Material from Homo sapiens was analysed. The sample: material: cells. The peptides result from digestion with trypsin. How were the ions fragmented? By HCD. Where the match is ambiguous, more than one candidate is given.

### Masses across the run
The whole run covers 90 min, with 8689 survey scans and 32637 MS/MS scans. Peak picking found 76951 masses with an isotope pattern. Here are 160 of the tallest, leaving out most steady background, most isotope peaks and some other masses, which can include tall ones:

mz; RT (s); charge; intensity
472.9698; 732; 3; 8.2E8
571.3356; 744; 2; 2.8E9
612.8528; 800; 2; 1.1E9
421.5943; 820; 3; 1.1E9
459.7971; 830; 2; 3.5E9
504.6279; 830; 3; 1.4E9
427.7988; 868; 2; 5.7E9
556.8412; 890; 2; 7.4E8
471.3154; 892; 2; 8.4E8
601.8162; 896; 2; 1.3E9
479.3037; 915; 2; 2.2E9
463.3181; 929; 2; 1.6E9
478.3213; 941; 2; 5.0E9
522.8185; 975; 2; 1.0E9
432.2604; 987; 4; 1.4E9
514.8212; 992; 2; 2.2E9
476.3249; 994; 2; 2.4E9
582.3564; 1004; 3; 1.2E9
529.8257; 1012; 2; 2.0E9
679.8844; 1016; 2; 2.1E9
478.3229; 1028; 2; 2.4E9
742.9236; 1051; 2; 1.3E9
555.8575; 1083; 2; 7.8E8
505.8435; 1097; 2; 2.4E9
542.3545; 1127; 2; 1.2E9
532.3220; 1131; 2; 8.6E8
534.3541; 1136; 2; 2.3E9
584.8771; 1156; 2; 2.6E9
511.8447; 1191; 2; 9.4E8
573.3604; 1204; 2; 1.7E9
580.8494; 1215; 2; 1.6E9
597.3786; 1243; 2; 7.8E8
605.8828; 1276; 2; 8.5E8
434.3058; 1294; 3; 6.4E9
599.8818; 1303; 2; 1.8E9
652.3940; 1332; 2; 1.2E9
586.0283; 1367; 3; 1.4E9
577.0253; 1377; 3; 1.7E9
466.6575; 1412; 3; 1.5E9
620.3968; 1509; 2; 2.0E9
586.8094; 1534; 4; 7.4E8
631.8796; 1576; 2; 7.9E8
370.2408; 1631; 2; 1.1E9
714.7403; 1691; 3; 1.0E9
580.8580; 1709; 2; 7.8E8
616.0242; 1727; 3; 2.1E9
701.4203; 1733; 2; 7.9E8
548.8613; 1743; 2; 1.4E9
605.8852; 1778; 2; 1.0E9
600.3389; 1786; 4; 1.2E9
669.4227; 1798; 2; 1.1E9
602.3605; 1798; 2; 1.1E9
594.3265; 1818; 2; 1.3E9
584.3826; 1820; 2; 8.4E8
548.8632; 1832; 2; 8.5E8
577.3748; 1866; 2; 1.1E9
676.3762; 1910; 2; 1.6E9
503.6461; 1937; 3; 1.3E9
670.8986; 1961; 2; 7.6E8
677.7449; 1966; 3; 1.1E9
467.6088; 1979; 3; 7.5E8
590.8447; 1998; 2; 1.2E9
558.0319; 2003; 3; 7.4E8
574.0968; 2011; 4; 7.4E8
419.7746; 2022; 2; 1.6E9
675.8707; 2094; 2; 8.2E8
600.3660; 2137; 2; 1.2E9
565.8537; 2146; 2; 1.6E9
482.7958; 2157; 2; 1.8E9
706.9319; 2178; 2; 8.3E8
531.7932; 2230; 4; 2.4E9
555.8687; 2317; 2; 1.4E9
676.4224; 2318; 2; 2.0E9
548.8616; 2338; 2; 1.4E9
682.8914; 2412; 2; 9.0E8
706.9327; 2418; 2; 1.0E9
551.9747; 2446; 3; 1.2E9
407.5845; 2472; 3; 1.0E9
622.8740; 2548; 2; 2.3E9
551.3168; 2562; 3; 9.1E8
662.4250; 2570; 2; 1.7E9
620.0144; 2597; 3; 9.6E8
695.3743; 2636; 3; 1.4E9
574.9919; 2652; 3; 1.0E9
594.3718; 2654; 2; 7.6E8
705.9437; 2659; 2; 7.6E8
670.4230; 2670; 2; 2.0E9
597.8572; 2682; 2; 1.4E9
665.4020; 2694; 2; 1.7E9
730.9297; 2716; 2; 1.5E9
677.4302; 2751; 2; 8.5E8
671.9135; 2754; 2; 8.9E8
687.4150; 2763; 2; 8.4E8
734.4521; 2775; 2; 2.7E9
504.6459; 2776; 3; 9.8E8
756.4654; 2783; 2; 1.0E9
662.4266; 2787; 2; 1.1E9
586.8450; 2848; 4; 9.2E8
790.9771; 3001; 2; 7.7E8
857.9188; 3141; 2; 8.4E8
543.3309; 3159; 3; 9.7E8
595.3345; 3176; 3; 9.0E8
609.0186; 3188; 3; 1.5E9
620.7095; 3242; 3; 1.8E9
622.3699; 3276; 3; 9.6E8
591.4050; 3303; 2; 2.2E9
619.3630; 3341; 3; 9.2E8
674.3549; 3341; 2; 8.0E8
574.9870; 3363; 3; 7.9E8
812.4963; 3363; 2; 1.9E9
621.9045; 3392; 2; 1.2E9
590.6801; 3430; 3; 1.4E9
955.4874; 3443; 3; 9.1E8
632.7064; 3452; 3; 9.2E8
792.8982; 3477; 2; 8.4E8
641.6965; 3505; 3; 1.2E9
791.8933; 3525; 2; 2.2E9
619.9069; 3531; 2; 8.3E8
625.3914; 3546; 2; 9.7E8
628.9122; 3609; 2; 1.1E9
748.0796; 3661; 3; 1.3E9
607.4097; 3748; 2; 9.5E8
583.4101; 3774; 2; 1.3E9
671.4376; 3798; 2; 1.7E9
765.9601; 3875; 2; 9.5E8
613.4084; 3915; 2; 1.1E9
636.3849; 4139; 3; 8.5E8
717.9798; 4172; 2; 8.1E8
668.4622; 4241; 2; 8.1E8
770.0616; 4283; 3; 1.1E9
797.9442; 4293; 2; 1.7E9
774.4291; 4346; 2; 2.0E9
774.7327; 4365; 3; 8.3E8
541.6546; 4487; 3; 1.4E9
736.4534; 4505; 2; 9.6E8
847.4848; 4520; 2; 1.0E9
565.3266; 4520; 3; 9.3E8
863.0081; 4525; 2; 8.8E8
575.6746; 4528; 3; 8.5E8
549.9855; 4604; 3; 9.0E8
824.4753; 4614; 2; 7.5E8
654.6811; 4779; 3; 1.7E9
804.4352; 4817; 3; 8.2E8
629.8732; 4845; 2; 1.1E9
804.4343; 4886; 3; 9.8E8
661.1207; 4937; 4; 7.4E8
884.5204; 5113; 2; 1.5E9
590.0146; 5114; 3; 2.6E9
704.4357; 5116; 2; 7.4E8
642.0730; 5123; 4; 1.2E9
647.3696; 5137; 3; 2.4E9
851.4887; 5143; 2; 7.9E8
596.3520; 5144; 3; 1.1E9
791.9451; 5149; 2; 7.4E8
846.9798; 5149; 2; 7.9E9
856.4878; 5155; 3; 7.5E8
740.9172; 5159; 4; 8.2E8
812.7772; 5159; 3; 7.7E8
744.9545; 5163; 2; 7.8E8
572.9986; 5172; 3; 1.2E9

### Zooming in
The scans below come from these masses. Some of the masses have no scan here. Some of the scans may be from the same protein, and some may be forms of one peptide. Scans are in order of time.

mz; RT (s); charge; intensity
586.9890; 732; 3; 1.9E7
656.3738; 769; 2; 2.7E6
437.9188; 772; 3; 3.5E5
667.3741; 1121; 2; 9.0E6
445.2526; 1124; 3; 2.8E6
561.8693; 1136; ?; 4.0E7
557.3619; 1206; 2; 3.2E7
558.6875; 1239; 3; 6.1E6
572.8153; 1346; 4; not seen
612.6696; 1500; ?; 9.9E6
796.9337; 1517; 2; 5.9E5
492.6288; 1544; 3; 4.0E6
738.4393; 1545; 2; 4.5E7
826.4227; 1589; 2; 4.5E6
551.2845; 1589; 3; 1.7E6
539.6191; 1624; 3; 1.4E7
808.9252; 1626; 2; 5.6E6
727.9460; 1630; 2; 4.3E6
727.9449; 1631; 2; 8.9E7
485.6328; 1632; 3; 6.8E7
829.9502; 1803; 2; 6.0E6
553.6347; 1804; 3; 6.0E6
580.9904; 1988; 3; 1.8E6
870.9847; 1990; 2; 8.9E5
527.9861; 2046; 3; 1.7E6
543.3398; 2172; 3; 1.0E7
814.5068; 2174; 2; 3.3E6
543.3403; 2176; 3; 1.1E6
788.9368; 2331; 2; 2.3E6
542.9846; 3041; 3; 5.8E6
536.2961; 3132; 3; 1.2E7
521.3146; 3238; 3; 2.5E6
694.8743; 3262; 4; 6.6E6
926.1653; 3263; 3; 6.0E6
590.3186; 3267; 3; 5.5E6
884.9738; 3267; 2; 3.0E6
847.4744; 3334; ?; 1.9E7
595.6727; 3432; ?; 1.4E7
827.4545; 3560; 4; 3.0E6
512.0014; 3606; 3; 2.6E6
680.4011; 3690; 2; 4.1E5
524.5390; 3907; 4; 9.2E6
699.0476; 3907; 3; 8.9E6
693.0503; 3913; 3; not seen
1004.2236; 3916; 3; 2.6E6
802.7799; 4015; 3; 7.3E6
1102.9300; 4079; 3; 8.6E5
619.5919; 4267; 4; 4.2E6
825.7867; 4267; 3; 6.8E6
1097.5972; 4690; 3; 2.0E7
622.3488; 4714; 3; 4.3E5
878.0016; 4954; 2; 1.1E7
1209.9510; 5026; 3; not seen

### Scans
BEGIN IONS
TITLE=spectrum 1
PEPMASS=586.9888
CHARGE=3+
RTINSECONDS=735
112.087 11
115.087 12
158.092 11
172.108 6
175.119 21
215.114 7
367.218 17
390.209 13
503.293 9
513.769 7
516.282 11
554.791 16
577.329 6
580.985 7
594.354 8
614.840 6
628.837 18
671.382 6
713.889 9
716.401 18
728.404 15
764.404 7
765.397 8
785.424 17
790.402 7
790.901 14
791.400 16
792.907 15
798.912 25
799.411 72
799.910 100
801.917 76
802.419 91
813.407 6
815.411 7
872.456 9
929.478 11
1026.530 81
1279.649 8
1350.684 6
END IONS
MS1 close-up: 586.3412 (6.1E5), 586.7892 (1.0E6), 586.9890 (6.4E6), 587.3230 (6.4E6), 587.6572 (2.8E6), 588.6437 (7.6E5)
First choice: [TMTpro]-SAGGRPGSGPQLGTGR
Match probability: 0.99
Close rivals: none in contention
Protein: PDZ domain-containing protein GIPC1 (GIPC1, O14908)
Fragment assignments: y11 1026.530, y1 175.119, b11++ 628.837, b5-NH3 716.401, y8 785.424, b5++ 367.218, y7 728.404, y4 390.209, Imm-R-NH3 112.087, y10 929.478, y1-NH3 158.092, b9++ 516.282, y5 503.293, b13++ 713.889, y9 872.456, y14-NH3 1279.649, y11++ 513.769, y2-NH3 215.114, precursor-H2O+++ 580.985, y15-NH3 1350.684, b4 577.329

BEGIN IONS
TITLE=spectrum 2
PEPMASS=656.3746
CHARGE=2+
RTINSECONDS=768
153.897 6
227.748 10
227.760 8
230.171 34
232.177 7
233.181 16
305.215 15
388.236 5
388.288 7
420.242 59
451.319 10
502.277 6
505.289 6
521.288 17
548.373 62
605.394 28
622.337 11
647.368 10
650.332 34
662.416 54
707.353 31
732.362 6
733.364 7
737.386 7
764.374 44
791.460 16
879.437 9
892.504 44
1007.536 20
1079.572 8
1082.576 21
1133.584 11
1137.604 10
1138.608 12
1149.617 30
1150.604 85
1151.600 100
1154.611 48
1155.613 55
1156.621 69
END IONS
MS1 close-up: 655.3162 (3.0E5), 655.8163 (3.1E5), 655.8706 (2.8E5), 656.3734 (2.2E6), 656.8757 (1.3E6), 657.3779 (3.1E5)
First choice: [TMTpro]-DSAEGPK[TMTpro]
Match probability: 0.85
Close rivals: none in contention
Protein: PR domain zinc finger protein 2 (PRDM2, Q13029)
Fragment assignments: y2 548.373, b1 420.242, b5 764.374, y6 892.504, b4 707.353, y3 605.394, tag ion 305.215, precursor-H2O++ 647.368, y1 451.319

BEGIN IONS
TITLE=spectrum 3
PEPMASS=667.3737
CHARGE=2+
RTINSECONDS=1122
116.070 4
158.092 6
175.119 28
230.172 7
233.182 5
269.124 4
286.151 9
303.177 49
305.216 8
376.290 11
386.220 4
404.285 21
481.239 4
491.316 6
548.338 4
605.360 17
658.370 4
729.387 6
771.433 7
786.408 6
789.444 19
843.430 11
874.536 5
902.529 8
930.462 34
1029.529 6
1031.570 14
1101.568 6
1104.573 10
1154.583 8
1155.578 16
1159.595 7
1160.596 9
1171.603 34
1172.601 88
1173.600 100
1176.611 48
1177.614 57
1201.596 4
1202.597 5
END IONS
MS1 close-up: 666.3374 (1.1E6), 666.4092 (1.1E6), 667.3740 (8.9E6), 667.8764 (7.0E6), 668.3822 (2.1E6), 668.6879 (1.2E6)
First choice: [TMTpro]-VSGGPSLEQR
Match probability: 0.99
Close rivals: none in contention
Protein: Eukaryotic translation initiation factor 3 subunit L (EIF3L, Q9Y262)
Fragment assignments: y2 303.177, y9 930.462, y1 175.119, b1 404.285, b6 789.444, b4 605.360, b8 1031.570, y8 843.430, a1 376.290, y2-NH3 286.151, tag ion 305.216, b7 902.529, b6-H2O 771.433, y7 786.408, y6 729.387, y1-NH3 158.092, b2 491.316, a7 874.536, b3 548.338, precursor-H2O++ 658.370

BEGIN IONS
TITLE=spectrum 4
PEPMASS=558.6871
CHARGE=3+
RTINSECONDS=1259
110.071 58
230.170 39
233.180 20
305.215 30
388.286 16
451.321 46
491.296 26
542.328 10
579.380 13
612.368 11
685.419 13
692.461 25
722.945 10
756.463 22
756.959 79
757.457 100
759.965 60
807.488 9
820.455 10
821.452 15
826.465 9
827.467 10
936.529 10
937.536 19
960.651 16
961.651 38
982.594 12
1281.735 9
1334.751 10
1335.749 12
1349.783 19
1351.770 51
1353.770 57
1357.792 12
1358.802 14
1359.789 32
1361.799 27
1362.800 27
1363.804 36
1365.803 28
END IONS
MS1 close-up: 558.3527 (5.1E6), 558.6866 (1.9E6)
First choice: unknown

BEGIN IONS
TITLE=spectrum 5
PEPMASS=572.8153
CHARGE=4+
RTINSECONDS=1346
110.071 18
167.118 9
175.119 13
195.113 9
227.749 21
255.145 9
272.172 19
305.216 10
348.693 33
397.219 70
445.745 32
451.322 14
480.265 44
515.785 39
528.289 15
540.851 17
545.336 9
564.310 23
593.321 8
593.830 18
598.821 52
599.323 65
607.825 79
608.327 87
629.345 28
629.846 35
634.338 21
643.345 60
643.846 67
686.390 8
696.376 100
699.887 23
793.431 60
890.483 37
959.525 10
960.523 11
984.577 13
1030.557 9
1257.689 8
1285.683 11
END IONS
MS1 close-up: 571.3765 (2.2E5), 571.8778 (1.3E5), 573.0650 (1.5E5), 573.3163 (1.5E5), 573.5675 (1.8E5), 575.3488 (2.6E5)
First choice: [TMTpro]-ARPAGSDAPSALPPPAAGQPR
Match probability: 0.99
Close rivals: none in contention
Protein: Serine/threonine-protein kinase 32C (STK32C, Q86UX6)
Fragment assignments: y7 696.376, b10++ iso1 608.327, b10++ 607.825, y8++ 397.219, b11++ iso1 643.846, y6 599.323, b11++ 643.345, y8 793.431, b10-H2O++ 598.821, b7++ 480.265, b8++ 515.785, y9 890.483, y13++ 629.846, y7++ 348.693, y9++ 445.745, b9++ 564.310, b12++ 699.887, b11-H2O++ 634.338, y2 272.172, y5 528.289, y1 175.119, b11 1285.683, b7 iso1 960.523, tag ion 305.216, b7 959.525, y2-NH3 255.145, PP internal 195.113, b8 1030.557, PP-CO internal 167.118, a11 1257.689

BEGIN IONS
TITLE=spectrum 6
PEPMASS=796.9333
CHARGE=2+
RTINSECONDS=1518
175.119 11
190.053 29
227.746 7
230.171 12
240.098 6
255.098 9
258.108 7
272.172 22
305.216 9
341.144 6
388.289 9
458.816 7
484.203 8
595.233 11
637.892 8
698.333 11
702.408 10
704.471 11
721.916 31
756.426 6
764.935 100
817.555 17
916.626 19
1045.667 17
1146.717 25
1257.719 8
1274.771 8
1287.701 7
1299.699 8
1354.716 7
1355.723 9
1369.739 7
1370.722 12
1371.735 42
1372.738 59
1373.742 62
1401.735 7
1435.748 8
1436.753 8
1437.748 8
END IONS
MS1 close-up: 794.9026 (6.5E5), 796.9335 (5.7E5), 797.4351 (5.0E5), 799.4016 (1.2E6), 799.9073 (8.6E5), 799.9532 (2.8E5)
First choice: [Acetyl]-M[Oxidation]EQTEVLK[TMTpro]PR
Match probability: 0.99
Close rivals: none in contention
Protein: Cysteine dioxygenase type 1 (CDO1, Q16878)
Fragment assignments: precursor-CH4SO++ 764.935, b1 190.053, y7 1146.717, y2 272.172, y5 916.626, y4 817.555, y6 1045.667, y1 175.119, y3 704.471, y9++ 702.408, tag ion 305.216, b2-CH4SO 255.098, y8 1274.771, b4-CH4SO 484.203, y8++ 637.892, b9-NH3 1401.735, y5++ 458.816

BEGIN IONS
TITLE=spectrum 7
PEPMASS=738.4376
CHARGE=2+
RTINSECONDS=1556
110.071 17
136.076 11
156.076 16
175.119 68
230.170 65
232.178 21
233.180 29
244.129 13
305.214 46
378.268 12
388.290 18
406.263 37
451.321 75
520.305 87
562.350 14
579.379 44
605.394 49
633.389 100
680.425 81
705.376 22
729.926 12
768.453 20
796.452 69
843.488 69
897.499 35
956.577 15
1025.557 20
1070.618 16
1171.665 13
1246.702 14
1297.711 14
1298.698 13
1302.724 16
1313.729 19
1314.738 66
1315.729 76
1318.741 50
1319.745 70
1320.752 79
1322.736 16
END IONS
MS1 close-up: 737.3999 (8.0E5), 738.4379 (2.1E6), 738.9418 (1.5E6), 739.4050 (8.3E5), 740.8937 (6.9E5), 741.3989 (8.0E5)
First choice: [TMTpro]-TNIYTQK[TMTpro]
Match probability: 0.99
Close rivals: none in contention
Protein: STING ER exit protein (STEEP1, Q9H5V9)
Fragment assignments: b3 633.389, b2 520.305, y3 680.425, y1 451.321, b4 796.452, y4 843.488, a3 605.394, tag ion 305.214, y2 579.379, b1 406.263, b5 897.499, a4 768.453, b6 1025.557, y6 1070.618, y5 956.577, y2-NH3 562.350, precursor-NH3++ 729.926, a1 378.268, Imm-Y 136.076

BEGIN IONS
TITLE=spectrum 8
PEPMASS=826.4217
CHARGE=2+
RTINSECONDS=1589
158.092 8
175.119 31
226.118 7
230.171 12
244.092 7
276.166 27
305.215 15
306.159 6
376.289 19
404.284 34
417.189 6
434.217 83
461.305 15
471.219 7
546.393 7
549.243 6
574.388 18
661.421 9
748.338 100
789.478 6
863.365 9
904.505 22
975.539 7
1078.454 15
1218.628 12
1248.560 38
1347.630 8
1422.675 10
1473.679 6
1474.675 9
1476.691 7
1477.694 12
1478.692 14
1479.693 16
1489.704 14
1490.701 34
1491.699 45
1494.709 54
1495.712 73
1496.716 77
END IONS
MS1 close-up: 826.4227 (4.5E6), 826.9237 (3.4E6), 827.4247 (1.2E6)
First choice: [TMTpro]-VGLSQDAQDQMR
Match probability: 0.99
Close rivals: none in contention
Protein: Serine/threonine-protein kinase LATS1 (LATS1, O95835)
Fragment assignments: y6 748.338, y3 434.217, y11 1248.560, b1 404.284, y1 175.119, b6 904.505, a1 376.289, b3 574.388, b2 461.305, tag ion 305.215, y9 1078.454, b9 1218.628, y7 863.365, b4 661.421, y1-NH3 158.092, b7 975.539, QD internal 244.092, a3 546.393, y4 549.243, y3-NH3 417.189, b5 789.478, y2 306.159

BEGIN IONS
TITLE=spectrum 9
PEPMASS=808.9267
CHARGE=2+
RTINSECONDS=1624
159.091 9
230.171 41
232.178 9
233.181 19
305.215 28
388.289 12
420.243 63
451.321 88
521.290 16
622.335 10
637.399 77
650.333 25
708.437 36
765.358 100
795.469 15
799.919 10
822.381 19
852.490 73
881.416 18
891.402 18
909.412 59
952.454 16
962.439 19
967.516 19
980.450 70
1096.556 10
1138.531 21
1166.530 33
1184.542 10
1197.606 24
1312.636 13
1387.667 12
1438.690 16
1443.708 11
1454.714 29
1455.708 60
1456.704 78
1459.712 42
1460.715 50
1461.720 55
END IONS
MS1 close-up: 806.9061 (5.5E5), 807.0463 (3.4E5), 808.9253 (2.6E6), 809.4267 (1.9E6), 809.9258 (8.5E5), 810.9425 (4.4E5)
First choice: [TMTpro]-DTEDGSAWK[TMTpro]
Match probability: 0.99
Close rivals: none in contention
Protein: Na(+)/H(+) exchange regulatory cofactor NHE-RF2 (NHERF2, Q15599)
Fragment assignments: b4 765.358, y1 451.321, y2 637.399, y5 852.490, b7 980.450, b1 420.243, b6 909.412, y3 708.437, b8 1166.530, tag ion 305.215, b3 650.333, y8 1197.606, a8 1138.531, y6 967.516, b5 822.381, b7-H2O 962.439, a6 881.416, b6-H2O 891.402, a7 952.454, b2 521.290, y4 795.469, precursor-H2O++ 799.919, a3 622.335, y7 1096.556, Imm-W 159.091

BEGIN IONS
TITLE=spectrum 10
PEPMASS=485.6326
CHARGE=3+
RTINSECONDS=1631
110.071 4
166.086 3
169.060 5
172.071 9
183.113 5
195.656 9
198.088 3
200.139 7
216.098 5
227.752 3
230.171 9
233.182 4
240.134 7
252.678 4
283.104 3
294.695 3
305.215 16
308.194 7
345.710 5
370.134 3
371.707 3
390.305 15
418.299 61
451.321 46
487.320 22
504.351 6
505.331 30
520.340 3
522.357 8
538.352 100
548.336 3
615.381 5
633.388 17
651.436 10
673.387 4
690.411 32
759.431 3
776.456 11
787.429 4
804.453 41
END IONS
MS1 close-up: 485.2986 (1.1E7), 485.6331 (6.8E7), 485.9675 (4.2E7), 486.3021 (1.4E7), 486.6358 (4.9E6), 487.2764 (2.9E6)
First choice: [TMTpro]-ISQGNISK[TMTpro]
Match probability: 0.99
Close rivals: none in contention
Protein: Signal recognition particle subunit SRP72 (SRP72, O76094)
Fragment assignments: y2 538.352, b1 418.299, y1 451.321, b5 804.453, b4 690.411, b2 505.331, b2-H2O 487.320, b3 633.388, tag ion 305.215, a1 390.305, a5 776.456, y3 651.436, GN internal 172.071, b3-H2O 615.381, SQ internal 216.098, b4-NH3 673.387, b5-NH3 787.429, SQ-H2O internal 198.088, y2-H2O 520.340

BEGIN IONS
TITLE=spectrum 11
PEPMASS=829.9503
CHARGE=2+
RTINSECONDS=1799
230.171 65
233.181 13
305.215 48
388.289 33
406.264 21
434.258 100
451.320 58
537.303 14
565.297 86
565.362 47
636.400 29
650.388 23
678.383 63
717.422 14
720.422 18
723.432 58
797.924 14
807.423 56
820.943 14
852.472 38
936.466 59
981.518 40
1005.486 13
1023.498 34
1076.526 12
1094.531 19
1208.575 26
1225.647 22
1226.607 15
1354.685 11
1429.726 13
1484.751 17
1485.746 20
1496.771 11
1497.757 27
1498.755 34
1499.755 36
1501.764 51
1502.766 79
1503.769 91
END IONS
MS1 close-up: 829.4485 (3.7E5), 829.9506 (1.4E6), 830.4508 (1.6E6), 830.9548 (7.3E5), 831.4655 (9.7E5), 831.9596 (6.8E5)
First choice: [TMTpro]-EMIEESANK[TMTpro]
Match probability: 0.99
Close rivals: none in contention
Protein: Cell division control protein 45 homolog (CDC45, O75419)
Fragment assignments: b1 434.258, b2 565.297, b3 678.383, b5 936.466, y4 723.432, y1 451.320, b4 807.423, tag ion 305.215, y2 565.362, y6 981.518, y5 852.472, b6 1023.498, y3 636.400, b8 1208.575, a3 650.388, y8 1225.647, a1 406.264, b7 1094.531, precursor-H2O++ 820.943, a2 537.303, b6-H2O 1005.486, b7-H2O 1076.526

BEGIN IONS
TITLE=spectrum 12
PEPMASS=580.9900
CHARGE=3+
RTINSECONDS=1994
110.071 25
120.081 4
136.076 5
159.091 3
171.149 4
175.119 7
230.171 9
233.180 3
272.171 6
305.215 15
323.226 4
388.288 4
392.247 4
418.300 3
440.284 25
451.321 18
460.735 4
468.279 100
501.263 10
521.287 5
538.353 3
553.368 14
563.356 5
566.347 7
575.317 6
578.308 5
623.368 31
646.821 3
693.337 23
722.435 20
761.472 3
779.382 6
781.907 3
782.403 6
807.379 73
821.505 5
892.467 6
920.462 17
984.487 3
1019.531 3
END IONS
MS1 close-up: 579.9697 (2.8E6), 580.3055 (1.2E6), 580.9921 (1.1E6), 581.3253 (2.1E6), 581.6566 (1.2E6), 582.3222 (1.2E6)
First choice: [TMTpro]-SEGDNIVVGDK[TMTpro]
Match probability: 0.99
Close rivals: none in contention
Protein: Inositol 1,4,5-trisphosphate-gated calcium channel ITPR2 (ITPR2, Q14571)
Fragment assignments: b5 807.379, y3 623.368, b4 693.337, y4 722.435, y1 451.321, b6 920.462, tag ion 305.215, y2 566.347, precursor-NH3+++ 575.317, a5 779.382, a6 892.467, y5 821.505, b2 521.287, b3 578.308, b1 392.247, b7 1019.531

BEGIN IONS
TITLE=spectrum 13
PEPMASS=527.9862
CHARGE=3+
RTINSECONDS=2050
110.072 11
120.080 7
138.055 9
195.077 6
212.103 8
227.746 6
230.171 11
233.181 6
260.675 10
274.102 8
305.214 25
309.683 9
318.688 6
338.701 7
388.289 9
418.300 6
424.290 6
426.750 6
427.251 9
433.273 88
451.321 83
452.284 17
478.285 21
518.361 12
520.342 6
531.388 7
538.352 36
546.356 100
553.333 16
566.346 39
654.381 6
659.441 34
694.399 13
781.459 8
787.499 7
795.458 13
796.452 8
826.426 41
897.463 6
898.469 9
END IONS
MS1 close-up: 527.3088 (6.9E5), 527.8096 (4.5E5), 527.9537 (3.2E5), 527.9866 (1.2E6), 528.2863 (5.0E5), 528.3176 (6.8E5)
First choice: [TMTpro]-QLLQTQDK[TMTpro]
Match probability: 0.99
Close rivals: none in contention
Protein: PR domain zinc finger protein 2 (PRDM2, Q13029)
Fragment assignments: b2 546.356, b1 433.273, y1 451.321, y2 566.346, b3 659.441, tag ion 305.214, y3 694.399, y4 795.458, a2 518.361, b4 787.499, y3-H2O++ 338.701

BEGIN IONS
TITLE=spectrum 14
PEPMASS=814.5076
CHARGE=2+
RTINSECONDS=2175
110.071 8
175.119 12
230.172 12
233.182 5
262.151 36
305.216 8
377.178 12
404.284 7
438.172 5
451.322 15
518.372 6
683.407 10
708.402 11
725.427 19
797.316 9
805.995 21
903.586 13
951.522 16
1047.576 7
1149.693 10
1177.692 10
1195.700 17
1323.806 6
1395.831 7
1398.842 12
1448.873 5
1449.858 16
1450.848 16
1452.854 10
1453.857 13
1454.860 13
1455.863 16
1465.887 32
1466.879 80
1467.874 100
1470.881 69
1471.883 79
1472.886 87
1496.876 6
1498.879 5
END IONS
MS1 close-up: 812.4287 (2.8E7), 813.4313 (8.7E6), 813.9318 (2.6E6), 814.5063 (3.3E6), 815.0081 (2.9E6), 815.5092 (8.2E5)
First choice: [TMTpro]-TYRPELIK[TMTpro]
Match probability: 0.90
Close rivals: none in contention
Protein: D-aminoacyl-tRNA deacylase 1 (DTD1, Q8TEA8)
Fragment assignments: precursor-NH3++ 805.995, b3 725.427, b5 951.522, y1 451.322, y5 903.586, b3-NH3 708.402, a7 1149.693, b7 1177.692, tag ion 305.216, b6-NH3 1047.576

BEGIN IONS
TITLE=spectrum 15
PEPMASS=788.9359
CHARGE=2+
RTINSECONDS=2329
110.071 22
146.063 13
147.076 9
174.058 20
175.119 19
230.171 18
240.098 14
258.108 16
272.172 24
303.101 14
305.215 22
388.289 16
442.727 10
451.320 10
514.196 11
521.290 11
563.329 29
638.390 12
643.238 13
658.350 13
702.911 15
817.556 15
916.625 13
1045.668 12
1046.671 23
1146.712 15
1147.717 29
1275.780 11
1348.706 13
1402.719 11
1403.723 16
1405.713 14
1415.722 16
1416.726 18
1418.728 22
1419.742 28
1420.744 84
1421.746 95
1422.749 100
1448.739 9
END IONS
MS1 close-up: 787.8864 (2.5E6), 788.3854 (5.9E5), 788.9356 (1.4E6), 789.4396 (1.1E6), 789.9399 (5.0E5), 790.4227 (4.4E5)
Relative to scan 6, the neutral mass is about 15.99 Da lighter. Recurring here: scan 6's y1, y2, y4, y5, y6 and y7. Shifted by that mass: scan 6's b1 to 174.058.
First choice: [Acetyl]-MEQTEVLK[TMTpro]PR
Match probability: 0.99
Close rivals: none in contention
Protein: Cysteine dioxygenase type 1 (CDO1, Q16878)
Fragment assignments: y2 272.172, tag ion 305.215, b1 174.058, y1 175.119, y7 1146.712, y4 817.556, b2 303.101, a1 146.063, b5-H2O 643.238, y5 916.625, y6 1045.668, b4-H2O 514.196

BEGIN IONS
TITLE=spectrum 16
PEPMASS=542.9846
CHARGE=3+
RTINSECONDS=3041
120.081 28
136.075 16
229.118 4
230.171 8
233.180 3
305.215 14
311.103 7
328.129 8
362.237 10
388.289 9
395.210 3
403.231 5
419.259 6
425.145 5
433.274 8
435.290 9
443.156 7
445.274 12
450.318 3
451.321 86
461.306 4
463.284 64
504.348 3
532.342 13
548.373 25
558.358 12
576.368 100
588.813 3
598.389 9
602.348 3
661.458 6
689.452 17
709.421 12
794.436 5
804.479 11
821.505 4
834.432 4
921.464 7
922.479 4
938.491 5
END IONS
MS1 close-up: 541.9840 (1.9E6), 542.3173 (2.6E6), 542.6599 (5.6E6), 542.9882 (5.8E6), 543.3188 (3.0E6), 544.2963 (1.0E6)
First choice: [TMTpro]-GTLIDN[Ammonia-loss]QFK[TMTpro]
Match probability: 0.55
Close rivals: [TMTpro]-GTLIDNQ[Ammonia-loss]FK[TMTpro] 0.20
Protein: STING ER exit protein (STEEP1, Q9H5V9), if the peptide is right
Fragment assignments (first sequence): b3 576.368, y1 451.321, b2 463.284, Imm-F 120.081, a3 548.373, b4 689.452, tag ion 305.215, b3-H2O 558.358, b2-H2O 445.274, y3-NH3 709.421, b5 804.479, b1 362.237, a2 435.290, y2 598.389, y5-NH3 921.464, a4 661.458, y5 938.491, ID internal 229.118

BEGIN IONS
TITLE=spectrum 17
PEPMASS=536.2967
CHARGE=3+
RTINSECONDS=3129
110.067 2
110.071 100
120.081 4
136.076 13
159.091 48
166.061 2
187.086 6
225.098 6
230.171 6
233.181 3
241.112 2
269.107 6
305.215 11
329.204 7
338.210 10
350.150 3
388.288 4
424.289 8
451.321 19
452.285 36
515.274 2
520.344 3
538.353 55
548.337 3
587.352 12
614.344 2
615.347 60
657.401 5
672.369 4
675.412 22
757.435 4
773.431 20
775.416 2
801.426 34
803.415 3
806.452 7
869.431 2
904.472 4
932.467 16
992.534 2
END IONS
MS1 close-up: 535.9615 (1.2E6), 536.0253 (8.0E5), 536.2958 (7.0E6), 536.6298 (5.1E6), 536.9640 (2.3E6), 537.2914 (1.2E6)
First choice: [TMTpro]-FYWMHSK[TMTpro]
Match probability: 0.99
Close rivals: none in contention
Protein: Snurportin-1 (SNUPN, O95149)
Fragment assignments: Imm-H 110.071, b2 615.347, y2 538.353, Imm-W 159.091, b1 452.285, b3 801.426, y3 675.412, a3 773.431, y1 451.321, b4 932.467, Imm-Y 136.076, a2 587.352, tag ion 305.215, y3++ 338.210, a1 424.289, y3-H2O++ 329.204, y4 806.452, HS internal 225.098, MH internal 269.107, y3-H2O 657.401, a4 904.472, Imm-F 120.081, y2-H2O 520.344, YW internal 350.150, MH-CO internal 241.112, y5 992.534

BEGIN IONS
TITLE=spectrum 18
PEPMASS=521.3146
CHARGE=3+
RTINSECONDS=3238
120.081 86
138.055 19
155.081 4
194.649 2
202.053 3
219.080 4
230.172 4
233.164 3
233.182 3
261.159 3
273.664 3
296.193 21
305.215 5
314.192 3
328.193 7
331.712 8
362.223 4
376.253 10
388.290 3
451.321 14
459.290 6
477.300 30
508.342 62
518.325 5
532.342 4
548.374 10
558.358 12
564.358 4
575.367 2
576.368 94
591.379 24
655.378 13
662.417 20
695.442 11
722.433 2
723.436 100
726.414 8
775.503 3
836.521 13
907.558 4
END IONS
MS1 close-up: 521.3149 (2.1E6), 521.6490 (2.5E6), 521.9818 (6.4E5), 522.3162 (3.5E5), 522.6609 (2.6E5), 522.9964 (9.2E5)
First choice: [TMTpro]-ATVFLAM[Oxidation]GK[TMTpro]
Match probability: 0.99
Close rivals: none in contention
Protein: DnaJ homolog subfamily C member 3 (DNAJC3, Q13217)
Fragment assignments: b4 723.436, b3 576.368, Imm-F 120.081, y2 508.342, b2 477.300, y3-CH4SO 591.379, y3-CH4SO++ 296.193, y4-CH4SO 662.417, y1 451.321, y3 655.378, b5 836.521, b3-H2O 558.358, a4 695.442, a3 548.374, b1 376.253, y4 726.414, y3++ 328.193, b2-H2O 459.290, tag ion 305.215, b6 907.558, AM[Oxidation] internal 219.080, y5-CH4SO 775.503, FL-CO internal 233.164, FL internal 261.159

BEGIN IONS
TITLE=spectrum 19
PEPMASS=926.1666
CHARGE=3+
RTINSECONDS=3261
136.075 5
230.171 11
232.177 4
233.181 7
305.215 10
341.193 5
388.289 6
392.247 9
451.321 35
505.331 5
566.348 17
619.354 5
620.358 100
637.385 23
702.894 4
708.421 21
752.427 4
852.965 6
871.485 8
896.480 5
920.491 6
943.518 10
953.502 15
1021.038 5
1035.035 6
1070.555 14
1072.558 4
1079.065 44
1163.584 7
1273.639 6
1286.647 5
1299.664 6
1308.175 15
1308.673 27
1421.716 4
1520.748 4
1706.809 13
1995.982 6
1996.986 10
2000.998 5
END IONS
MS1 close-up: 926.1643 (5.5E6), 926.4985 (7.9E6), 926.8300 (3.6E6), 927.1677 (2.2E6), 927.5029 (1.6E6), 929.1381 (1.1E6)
First choice: [TMTpro]-SLDPSRPVTFVSNSNYAADK[TMTpro]
Match probability: 0.99
Close rivals: none in contention
Protein: Beta-glucuronidase (GUSB, P08236)
Fragment assignments: b3 620.358, y17++ 1079.065, y1 451.321, y3 637.385, y4 708.421, y2 566.348, b15++ 953.502, b17++ 1070.555, tag ion 305.215, b6-NH3 943.518, b1 392.247, y5 871.485, b19++ 1163.584, precursor-NH3+++ 920.491, y9 1273.639, b16++ 1035.035, b13++ 852.965, PSR internal 341.193, b14++ 896.480, b2 505.331, Imm-Y 136.075, y7 1072.558, b11++ 752.427, b10++ 702.894

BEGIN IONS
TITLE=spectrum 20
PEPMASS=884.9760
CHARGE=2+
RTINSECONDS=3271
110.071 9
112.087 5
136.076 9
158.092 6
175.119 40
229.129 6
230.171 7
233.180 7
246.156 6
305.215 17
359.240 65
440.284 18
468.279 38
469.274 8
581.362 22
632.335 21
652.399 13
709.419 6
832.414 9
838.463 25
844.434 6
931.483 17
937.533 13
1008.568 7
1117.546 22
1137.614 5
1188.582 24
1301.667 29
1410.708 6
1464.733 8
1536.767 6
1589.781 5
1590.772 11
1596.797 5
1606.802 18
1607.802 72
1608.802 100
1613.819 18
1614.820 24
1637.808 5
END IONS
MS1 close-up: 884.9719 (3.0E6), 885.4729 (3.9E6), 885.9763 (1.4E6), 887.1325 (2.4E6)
First choice: [TMTpro]-YLAGEVAESADIAR
Match probability: 0.99
Close rivals: none in contention
Protein: SAC3 domain-containing protein 1 (SAC3D1, A6NKF1)
Fragment assignments: y3 359.240, y1 175.119, b1 468.279, y13 1301.667, b5 838.463, y12 1188.582, b2 581.362, y11 1117.546, y6 632.335, a1 440.284, y9 931.483, tag ion 305.215, b3 652.399, b6 937.533, y8 832.414, Imm-Y 136.076, b7 1008.568, b11 1410.708, y2-NH3 229.129, y1-NH3 158.092, b4 709.419, y2 246.156, Imm-R-NH3 112.087, b8 1137.614

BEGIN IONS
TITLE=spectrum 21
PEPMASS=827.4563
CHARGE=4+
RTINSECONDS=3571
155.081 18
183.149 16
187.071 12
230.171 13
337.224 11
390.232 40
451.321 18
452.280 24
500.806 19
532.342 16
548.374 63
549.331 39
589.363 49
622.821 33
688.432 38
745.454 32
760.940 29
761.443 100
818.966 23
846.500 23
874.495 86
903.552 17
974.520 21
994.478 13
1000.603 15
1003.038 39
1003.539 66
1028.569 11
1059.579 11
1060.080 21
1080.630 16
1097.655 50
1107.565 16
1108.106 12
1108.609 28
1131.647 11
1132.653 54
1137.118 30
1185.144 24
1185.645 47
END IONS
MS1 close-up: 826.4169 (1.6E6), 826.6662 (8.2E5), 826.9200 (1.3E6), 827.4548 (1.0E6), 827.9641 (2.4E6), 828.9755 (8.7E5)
First choice: [TMTpro]-GGLGVGEPGPLGGGGSGGPQM[Oxidation]GLPPPPPALRPR
Match probability: 0.90
Close rivals: none in contention
Protein: PDZ domain-containing protein GIPC1 (GIPC1, O14908)
Fragment assignments: b7 874.495, y10 1097.655, b4 589.363, y10++ 549.331, b5 688.432, b6 745.454, y8++ 452.280, a7 846.500, y9++ 500.806, y8 903.552, y10-NH3 1080.630, b3 532.342, y9 1000.603, b9 1028.569

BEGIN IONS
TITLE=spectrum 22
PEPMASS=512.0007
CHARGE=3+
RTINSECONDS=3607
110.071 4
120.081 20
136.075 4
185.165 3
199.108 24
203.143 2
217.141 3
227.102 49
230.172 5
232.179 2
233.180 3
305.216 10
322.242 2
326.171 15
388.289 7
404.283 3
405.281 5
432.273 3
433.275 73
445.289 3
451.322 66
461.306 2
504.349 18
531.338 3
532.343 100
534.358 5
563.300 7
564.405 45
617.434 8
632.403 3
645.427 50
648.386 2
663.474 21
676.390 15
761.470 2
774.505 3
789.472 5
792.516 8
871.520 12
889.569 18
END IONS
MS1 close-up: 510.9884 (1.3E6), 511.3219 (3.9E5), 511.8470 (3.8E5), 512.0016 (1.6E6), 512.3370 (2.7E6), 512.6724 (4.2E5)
First choice: [TMTpro]-QVIPEVIK[TMTpro]
Match probability: 0.99
Close rivals: none in contention
Protein: Eukaryotic translation initiation factor 3 subunit L (EIF3L, Q9Y262)
Fragment assignments: b2 532.343, b1 433.275, y1 451.322, b3 645.427, PE internal 227.102, y2 564.405, PE-CO internal 199.108, y3 663.474, y5 889.569, a2 504.349, PEV internal 326.171, b5 871.520, tag ion 305.216, y4 792.516, a3 617.434, a1 405.281, y5++ 445.289, y4-H2O 774.505

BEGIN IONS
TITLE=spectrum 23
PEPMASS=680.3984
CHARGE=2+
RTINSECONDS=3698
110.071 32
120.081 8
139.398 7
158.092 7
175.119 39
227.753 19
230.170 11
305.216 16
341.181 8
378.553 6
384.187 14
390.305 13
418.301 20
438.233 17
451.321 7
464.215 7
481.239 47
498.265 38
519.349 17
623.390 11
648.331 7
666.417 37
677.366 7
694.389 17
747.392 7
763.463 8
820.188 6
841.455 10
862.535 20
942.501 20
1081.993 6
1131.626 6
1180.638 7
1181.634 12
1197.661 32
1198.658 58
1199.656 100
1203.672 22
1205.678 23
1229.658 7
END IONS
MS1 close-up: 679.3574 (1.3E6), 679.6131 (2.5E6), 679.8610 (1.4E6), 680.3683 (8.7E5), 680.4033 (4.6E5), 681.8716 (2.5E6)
First choice: [TMTpro]-LTFPVPPER
Match probability: 0.90
Close rivals: none in contention
Protein: Membrane-associated phosphatidylinositol transfer protein 1 (PITPNM1, O00562)
Fragment assignments: y4-NH3 481.239, y1 175.119, y4 498.265, b3 666.417, b1 418.301, b5 862.535, y8 942.501, b2 519.349, y6 694.389, tag ion 305.216, y3-NH3 384.187, a1 390.305, y7 841.455, Imm-F 120.081, b4 763.463, y6-NH3 677.366, y1-NH3 158.092

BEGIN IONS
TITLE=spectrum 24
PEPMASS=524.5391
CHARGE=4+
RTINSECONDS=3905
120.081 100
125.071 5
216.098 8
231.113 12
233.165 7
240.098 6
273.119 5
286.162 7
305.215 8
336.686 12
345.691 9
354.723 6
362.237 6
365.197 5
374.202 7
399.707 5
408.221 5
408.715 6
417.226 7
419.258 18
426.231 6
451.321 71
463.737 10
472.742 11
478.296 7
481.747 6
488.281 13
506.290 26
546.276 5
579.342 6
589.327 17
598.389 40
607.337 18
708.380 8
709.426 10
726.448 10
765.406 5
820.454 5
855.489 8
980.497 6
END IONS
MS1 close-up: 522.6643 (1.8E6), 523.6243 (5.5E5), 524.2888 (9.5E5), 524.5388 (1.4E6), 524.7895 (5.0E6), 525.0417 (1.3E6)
First choice: [TMTpro]-GGSTTGSQFLEQFK[TMTpro]
Match probability: 0.99
Close rivals: none in contention
Protein: Ubiquitin-associated protein 2-like (UBAP2L, Q14157)
Fragment assignments: Imm-F 120.081, y1 451.321, y2 598.389, b3 506.290, b2 419.258, b4 607.337, b4-H2O 589.327, b3-H2O 488.281, y3-NH3 709.426, y3 726.448, SQ internal 216.098, b5 708.380, tag ion 305.215, y4 855.489, a3 478.296, b1 362.237, b8 980.497, a4 579.342, b6 765.406, GSQ internal 273.119

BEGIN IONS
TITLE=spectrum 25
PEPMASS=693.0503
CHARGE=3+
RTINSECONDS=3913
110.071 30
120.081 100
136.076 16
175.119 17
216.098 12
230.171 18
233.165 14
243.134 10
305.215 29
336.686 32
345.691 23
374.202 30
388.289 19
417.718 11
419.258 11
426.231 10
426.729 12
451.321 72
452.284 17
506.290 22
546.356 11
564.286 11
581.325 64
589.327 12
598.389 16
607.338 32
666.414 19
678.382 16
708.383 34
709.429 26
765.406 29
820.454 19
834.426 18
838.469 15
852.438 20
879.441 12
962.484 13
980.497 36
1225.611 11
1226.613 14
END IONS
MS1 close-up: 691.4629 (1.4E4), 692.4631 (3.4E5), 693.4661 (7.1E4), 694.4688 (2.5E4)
First choice: no peptide assigned

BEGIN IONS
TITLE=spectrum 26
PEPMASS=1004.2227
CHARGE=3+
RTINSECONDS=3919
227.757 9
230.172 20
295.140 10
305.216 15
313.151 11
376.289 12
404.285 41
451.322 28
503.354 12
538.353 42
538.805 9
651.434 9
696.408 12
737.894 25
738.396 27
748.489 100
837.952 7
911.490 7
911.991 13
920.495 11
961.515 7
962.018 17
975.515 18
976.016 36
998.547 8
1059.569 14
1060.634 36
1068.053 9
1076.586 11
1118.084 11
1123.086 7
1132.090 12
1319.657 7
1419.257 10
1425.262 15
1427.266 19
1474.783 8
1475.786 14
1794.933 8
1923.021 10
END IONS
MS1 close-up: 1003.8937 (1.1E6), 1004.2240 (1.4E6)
First choice: [TMTpro]-VVSSEGGRPSVDLSFQPSQPLSK[TMTpro] picked at isotope +1
Match probability: 0.70
Close rivals: [TMTpro]-VVSSEGGRPSVDLSFQ[Deamidated]PSQPLSK[TMTpro] 0.20
Protein: Tuberin (TSC2, P49815)
Fragment assignments (first sequence): y4 748.489, y2 538.353, b1 404.285, b16++ iso1 976.016, y7 1060.634, y1 451.322, b12++ iso1 738.396, b12++ 737.894, b16++ 975.515, tag ion 305.216, b8-NH3 1059.569, b12 iso1 1475.786, b15++ iso1 911.991, b2 503.354, a1 376.289, QPS internal 313.151, b7 920.495, QPS-H2O internal 295.140, b8++ 538.805, y3 651.434, b12 1474.783, b15++ 911.490, b19-NH3++ 1123.086, b14++ 837.952

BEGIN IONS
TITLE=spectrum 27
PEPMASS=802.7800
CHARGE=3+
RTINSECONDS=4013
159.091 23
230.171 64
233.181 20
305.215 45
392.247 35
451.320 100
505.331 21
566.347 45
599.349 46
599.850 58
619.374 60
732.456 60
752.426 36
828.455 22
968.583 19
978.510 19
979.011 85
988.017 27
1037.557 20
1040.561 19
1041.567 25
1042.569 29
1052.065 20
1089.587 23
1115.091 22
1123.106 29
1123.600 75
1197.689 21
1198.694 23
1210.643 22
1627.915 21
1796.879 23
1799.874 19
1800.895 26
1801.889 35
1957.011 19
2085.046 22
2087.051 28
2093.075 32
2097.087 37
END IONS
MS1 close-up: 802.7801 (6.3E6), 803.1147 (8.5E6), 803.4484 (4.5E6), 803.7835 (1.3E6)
First choice: [TMTpro]-SINLPRPDNETLWDK[TMTpro]
Match probability: 0.99
Close rivals: none in contention
Protein: Phosphorylase b kinase regulatory subunit beta (PHKB, Q93100)
Fragment assignments: y1 451.320, b4 732.456, b3 619.374, b8++ iso1 599.850, b8++ 599.349, y2 566.347, tag ion 305.215, y3 752.426, b1 392.247, b8 iso1 1198.694, Imm-W 159.091, b8 1197.689, b2 505.331, b14++ 978.510, b6-NH3 968.583

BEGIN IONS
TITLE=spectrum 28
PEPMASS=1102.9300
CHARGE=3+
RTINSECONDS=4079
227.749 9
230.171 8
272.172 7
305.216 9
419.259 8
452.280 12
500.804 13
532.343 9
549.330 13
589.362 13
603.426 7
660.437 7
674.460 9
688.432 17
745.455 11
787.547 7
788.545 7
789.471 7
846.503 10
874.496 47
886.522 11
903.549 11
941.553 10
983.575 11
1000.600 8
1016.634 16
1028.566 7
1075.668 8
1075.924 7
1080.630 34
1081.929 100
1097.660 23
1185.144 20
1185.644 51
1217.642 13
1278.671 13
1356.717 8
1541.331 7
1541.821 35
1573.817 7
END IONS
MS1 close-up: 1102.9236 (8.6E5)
The same neutral mass as scan 21, in a different charge state, but 8 min later. Recurring here: that scan's b7, b9, y8, y8++, y9, y9++, y10 and y10++.
First choice: [TMTpro]-GGLGVGEPGPLGGGGSGGPQM[Oxidation]GLPPPPPALRPR
Match probability: 0.90
Close rivals: none in contention
Protein: PDZ domain-containing protein GIPC1 (GIPC1, O14908)
Fragment assignments: b7 874.496, y10-NH3 1080.630, y10 1097.660, b5 688.432, y10++ 549.330, b4 589.362, y9++ 500.804, y8++ 452.280, y8 903.549, y8-NH3 886.522, y9-NH3 983.575, b6 745.455, a7 846.503, b3 532.343, tag ion 305.216, y9 1000.600, b2 419.259, y7-NH3 789.471, a5 660.437, y2 272.172, b9 1028.566

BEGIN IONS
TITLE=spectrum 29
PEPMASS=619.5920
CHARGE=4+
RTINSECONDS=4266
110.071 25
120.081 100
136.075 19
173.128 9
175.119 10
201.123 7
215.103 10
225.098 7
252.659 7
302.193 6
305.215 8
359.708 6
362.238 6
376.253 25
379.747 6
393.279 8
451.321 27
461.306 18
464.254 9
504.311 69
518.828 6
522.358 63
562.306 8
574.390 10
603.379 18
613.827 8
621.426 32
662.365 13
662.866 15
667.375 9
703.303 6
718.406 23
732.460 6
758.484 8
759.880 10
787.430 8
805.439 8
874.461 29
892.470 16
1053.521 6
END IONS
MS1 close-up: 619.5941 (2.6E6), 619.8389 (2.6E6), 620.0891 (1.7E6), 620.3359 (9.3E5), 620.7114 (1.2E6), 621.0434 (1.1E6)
First choice: [TMTpro]-AQVDSSFLSLYDSHVAK[TMTpro]
Match probability: 0.99
Close rivals: none in contention
Protein: Armadillo repeat-containing protein 10 (ARMC10, Q8N2F6)
Fragment assignments: Imm-F 120.081, b2 504.311, y2 522.358, y3 621.426, b6-H2O 874.461, y1 451.321, b1 376.253, Imm-H 110.071, b4 718.406, Imm-Y 136.075, b3 603.379, b6 892.470, y9++ iso1 662.866, y9++ 662.365, VD internal 215.103, LS-CO internal 173.128, y7++ 562.306, y4 758.484, tag ion 305.215, b5 805.439, b5-H2O 787.430, SH internal 225.098, LS internal 201.123, y4++ 379.747

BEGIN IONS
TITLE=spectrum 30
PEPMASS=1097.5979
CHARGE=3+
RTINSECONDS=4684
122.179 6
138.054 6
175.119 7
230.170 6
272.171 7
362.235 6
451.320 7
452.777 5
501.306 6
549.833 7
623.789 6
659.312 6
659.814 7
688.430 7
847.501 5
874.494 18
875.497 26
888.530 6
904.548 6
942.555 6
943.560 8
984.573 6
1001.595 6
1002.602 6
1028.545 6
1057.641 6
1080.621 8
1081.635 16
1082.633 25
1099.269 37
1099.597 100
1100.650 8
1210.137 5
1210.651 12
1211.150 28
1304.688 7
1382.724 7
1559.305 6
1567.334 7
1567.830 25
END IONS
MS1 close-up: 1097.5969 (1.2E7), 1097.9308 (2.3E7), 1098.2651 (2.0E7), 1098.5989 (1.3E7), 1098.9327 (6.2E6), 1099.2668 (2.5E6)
Compared with scan 28, this peptide measures about 16.00 Da lighter. Shared peaks include that scan's b5, b7 and y2.
First choice: [TMTpro]-GGLGVGEPGPLGGGGSGGPQMGLPPPPPALRPR
Match probability: 0.60
Close rivals: none in contention
Protein: PDZ domain-containing protein GIPC1 (GIPC1, O14908), if the peptide is right
Fragment assignments: b7 874.494, y10-NH3 1080.621, y1 175.119, b5 688.430, y2 272.171, b1 362.235

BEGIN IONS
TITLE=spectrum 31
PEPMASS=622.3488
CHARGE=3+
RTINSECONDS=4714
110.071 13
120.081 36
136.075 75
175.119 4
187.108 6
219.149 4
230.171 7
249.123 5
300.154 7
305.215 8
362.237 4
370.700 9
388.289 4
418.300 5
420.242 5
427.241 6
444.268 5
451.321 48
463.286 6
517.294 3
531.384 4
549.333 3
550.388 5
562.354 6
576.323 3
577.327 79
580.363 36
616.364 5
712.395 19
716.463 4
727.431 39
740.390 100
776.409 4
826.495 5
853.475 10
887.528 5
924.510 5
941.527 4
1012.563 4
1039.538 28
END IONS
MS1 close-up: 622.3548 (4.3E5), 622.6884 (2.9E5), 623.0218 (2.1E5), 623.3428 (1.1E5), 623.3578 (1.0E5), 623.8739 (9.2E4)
First choice: [TMTpro]-GTNYLADVFEK[TMTpro]
Match probability: 0.99
Close rivals: none in contention
Protein: Protein S100-A7 (S100A7, P31151)
Fragment assignments: b4 740.390, b3 577.327, Imm-Y 136.075, y1 451.321, y3 727.431, y2 580.363, Imm-F 120.081, b7 1039.538, a4 712.395, b5 853.475, tag ion 305.215, LAD internal 300.154, y2-H2O 562.354, b2 463.286, b6 924.510, y4 826.495, b1 362.237, y5 941.527, y6 1012.563, a3 549.333

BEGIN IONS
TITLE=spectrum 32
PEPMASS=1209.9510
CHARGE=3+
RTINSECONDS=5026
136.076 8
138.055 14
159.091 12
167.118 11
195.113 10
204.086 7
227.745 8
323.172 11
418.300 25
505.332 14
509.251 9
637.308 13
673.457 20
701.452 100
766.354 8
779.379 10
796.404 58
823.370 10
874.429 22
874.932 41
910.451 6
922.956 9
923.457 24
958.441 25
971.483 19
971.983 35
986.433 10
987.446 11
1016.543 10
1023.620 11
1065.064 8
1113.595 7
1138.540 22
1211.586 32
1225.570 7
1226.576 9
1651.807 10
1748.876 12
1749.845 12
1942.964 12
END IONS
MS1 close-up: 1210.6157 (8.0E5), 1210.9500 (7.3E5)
First choice: [TMTpro]-ISPVPPGAWQEGYPPPPLNTSPMNPPNQGQR
Match probability: 0.90
Close rivals: none in contention
Protein: Serine/threonine-protein kinase LATS1 (LATS1, O95835)
Fragment assignments: b4 701.452, y7 796.404, y16++ iso1 874.932, y18++ iso1 971.983, b1 418.300, y10 1138.540, y16++ 874.429, a4 673.457, y18++ 971.483, b2 505.332, PPGAWQ internal 637.308, Imm-W 159.091, b8 1023.620, PPGA internal 323.172, PP-CO internal 167.118, y7-NH3 779.379, PP internal 195.113, PPGAW internal 509.251, y17++ 922.956, y11 iso1 1226.576, Imm-Y 136.076, y11 1225.570, y8 910.451

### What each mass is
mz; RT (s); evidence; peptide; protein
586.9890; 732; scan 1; [TMTpro]-SAGGRPGSGPQLGTGR; GIPC1
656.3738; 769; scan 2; [TMTpro]-DSAEGPK[TMTpro]; PRDM2
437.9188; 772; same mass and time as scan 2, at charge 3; [TMTpro]-DSAEGPK[TMTpro]; PRDM2
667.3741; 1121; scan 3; [TMTpro]-VSGGPSLEQR; EIF3L
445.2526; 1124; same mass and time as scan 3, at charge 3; [TMTpro]-VSGGPSLEQR; EIF3L
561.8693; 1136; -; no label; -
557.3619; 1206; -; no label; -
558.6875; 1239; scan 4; no label; -
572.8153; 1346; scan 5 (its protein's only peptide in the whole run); [TMTpro]-ARPAGSDAPSALPPPAAGQPR; STK32C (rests on one peptide)
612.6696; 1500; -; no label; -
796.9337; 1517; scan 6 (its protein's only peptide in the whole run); [Acetyl]-M[Oxidation]EQTEVLK[TMTpro]PR; CDO1 (rests on one peptide)
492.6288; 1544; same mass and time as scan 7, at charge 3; [TMTpro]-TNIYTQK[TMTpro]; STEEP1
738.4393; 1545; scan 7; [TMTpro]-TNIYTQK[TMTpro]; STEEP1
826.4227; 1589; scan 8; [TMTpro]-VGLSQDAQDQMR; LATS1
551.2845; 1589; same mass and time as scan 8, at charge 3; [TMTpro]-VGLSQDAQDQMR; LATS1
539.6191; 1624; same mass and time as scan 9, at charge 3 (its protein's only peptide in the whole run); [TMTpro]-DTEDGSAWK[TMTpro]; NHERF2 (rests on one peptide)
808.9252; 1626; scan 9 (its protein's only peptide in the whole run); [TMTpro]-DTEDGSAWK[TMTpro]; NHERF2 (rests on one peptide)
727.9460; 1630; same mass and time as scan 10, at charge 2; [TMTpro]-ISQGNISK[TMTpro]; SRP72
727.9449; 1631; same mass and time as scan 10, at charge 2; [TMTpro]-ISQGNISK[TMTpro]; SRP72
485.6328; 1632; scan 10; [TMTpro]-ISQGNISK[TMTpro]; SRP72
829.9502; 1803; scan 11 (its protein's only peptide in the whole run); [TMTpro]-EMIEESANK[TMTpro]; CDC45 (rests on one peptide)
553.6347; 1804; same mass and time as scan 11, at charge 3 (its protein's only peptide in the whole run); [TMTpro]-EMIEESANK[TMTpro]; CDC45 (rests on one peptide)
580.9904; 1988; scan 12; [TMTpro]-SEGDNIVVGDK[TMTpro]; ITPR2
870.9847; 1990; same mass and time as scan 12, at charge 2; [TMTpro]-SEGDNIVVGDK[TMTpro]; ITPR2
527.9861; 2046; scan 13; [TMTpro]-QLLQTQDK[TMTpro]; PRDM2
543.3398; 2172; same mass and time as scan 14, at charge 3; [TMTpro]-TYRPELIK[TMTpro]; DTD1
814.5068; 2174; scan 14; [TMTpro]-TYRPELIK[TMTpro]; DTD1
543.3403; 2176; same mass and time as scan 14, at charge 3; [TMTpro]-TYRPELIK[TMTpro]; DTD1
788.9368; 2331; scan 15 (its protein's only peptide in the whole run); [Acetyl]-MEQTEVLK[TMTpro]PR; CDO1 (rests on one peptide)
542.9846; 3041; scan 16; [TMTpro]-GTLIDN[Ammonia-loss]QFK[TMTpro] (uncertain); STEEP1, if the peptide is right
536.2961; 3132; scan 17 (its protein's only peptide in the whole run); [TMTpro]-FYWMHSK[TMTpro]; SNUPN (rests on one peptide)
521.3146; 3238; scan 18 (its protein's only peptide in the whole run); [TMTpro]-ATVFLAM[Oxidation]GK[TMTpro]; DNAJC3 (rests on one peptide)
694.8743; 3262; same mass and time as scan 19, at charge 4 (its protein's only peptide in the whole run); [TMTpro]-SLDPSRPVTFVSNSNYAADK[TMTpro]; GUSB (rests on one peptide)
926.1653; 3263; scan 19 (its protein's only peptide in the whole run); [TMTpro]-SLDPSRPVTFVSNSNYAADK[TMTpro]; GUSB (rests on one peptide)
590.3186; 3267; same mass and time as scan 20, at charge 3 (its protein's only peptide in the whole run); [TMTpro]-YLAGEVAESADIAR; SAC3D1 (rests on one peptide)
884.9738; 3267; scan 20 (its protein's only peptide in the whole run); [TMTpro]-YLAGEVAESADIAR; SAC3D1 (rests on one peptide)
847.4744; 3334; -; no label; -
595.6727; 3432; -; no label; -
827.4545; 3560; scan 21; [TMTpro]-GGLGVGEPGPLGGGGSGGPQM[Oxidation]GLPPPPPALRPR; GIPC1
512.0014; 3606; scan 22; [TMTpro]-QVIPEVIK[TMTpro]; EIF3L
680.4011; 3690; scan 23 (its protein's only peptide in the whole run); [TMTpro]-LTFPVPPER; PITPNM1 (rests on one peptide)
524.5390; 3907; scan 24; [TMTpro]-GGSTTGSQFLEQFK[TMTpro]; UBAP2L
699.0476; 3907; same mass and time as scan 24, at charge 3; [TMTpro]-GGSTTGSQFLEQFK[TMTpro]; UBAP2L
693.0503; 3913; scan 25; no label; -
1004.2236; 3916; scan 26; [TMTpro]-VVSSEGGRPSVDLSFQPSQPLSK[TMTpro] picked at isotope +1 (uncertain); TSC2
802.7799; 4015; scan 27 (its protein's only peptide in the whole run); [TMTpro]-SINLPRPDNETLWDK[TMTpro]; PHKB (rests on one peptide)
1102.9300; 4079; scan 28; [TMTpro]-GGLGVGEPGPLGGGGSGGPQM[Oxidation]GLPPPPPALRPR; GIPC1
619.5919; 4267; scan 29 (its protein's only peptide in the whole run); [TMTpro]-AQVDSSFLSLYDSHVAK[TMTpro]; ARMC10 (rests on one peptide)
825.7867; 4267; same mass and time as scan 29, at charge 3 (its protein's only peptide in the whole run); [TMTpro]-AQVDSSFLSLYDSHVAK[TMTpro]; ARMC10 (rests on one peptide)
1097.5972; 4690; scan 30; [TMTpro]-GGLGVGEPGPLGGGGSGGPQMGLPPPPPALRPR (uncertain); GIPC1, if the peptide is right
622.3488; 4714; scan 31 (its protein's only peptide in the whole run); [TMTpro]-GTNYLADVFEK[TMTpro]; S100A7 (rests on one peptide)
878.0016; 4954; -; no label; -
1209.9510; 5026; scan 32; [TMTpro]-ISPVPPGAWQEGYPPPPLNTSPMNPPNQGQR; LATS1

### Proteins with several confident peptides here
- Scans 1, 21 and 28: 2 peptides of PDZ domain-containing protein GIPC1 (GIPC1, O14908). These scans cover residues 25-57 and 225-240 of its 333 residues. Scan 30 may belong here too.
- Scans 2 and 13: 2 peptides of PR domain zinc finger protein 2 (PRDM2, Q13029). These scans cover residues 204-210 and 693-700 of its 1718 residues.
- Scans 3 and 22: 2 peptides of Eukaryotic translation initiation factor 3 subunit L (EIF3L, Q9Y262). These scans cover residues 46-53 and 144-153 of its 564 residues.
- Scans 8 and 32: 2 peptides of Serine/threonine-protein kinase LATS1 (LATS1, O95835). These scans cover residues 288-318 and 671-682 of its 1130 residues.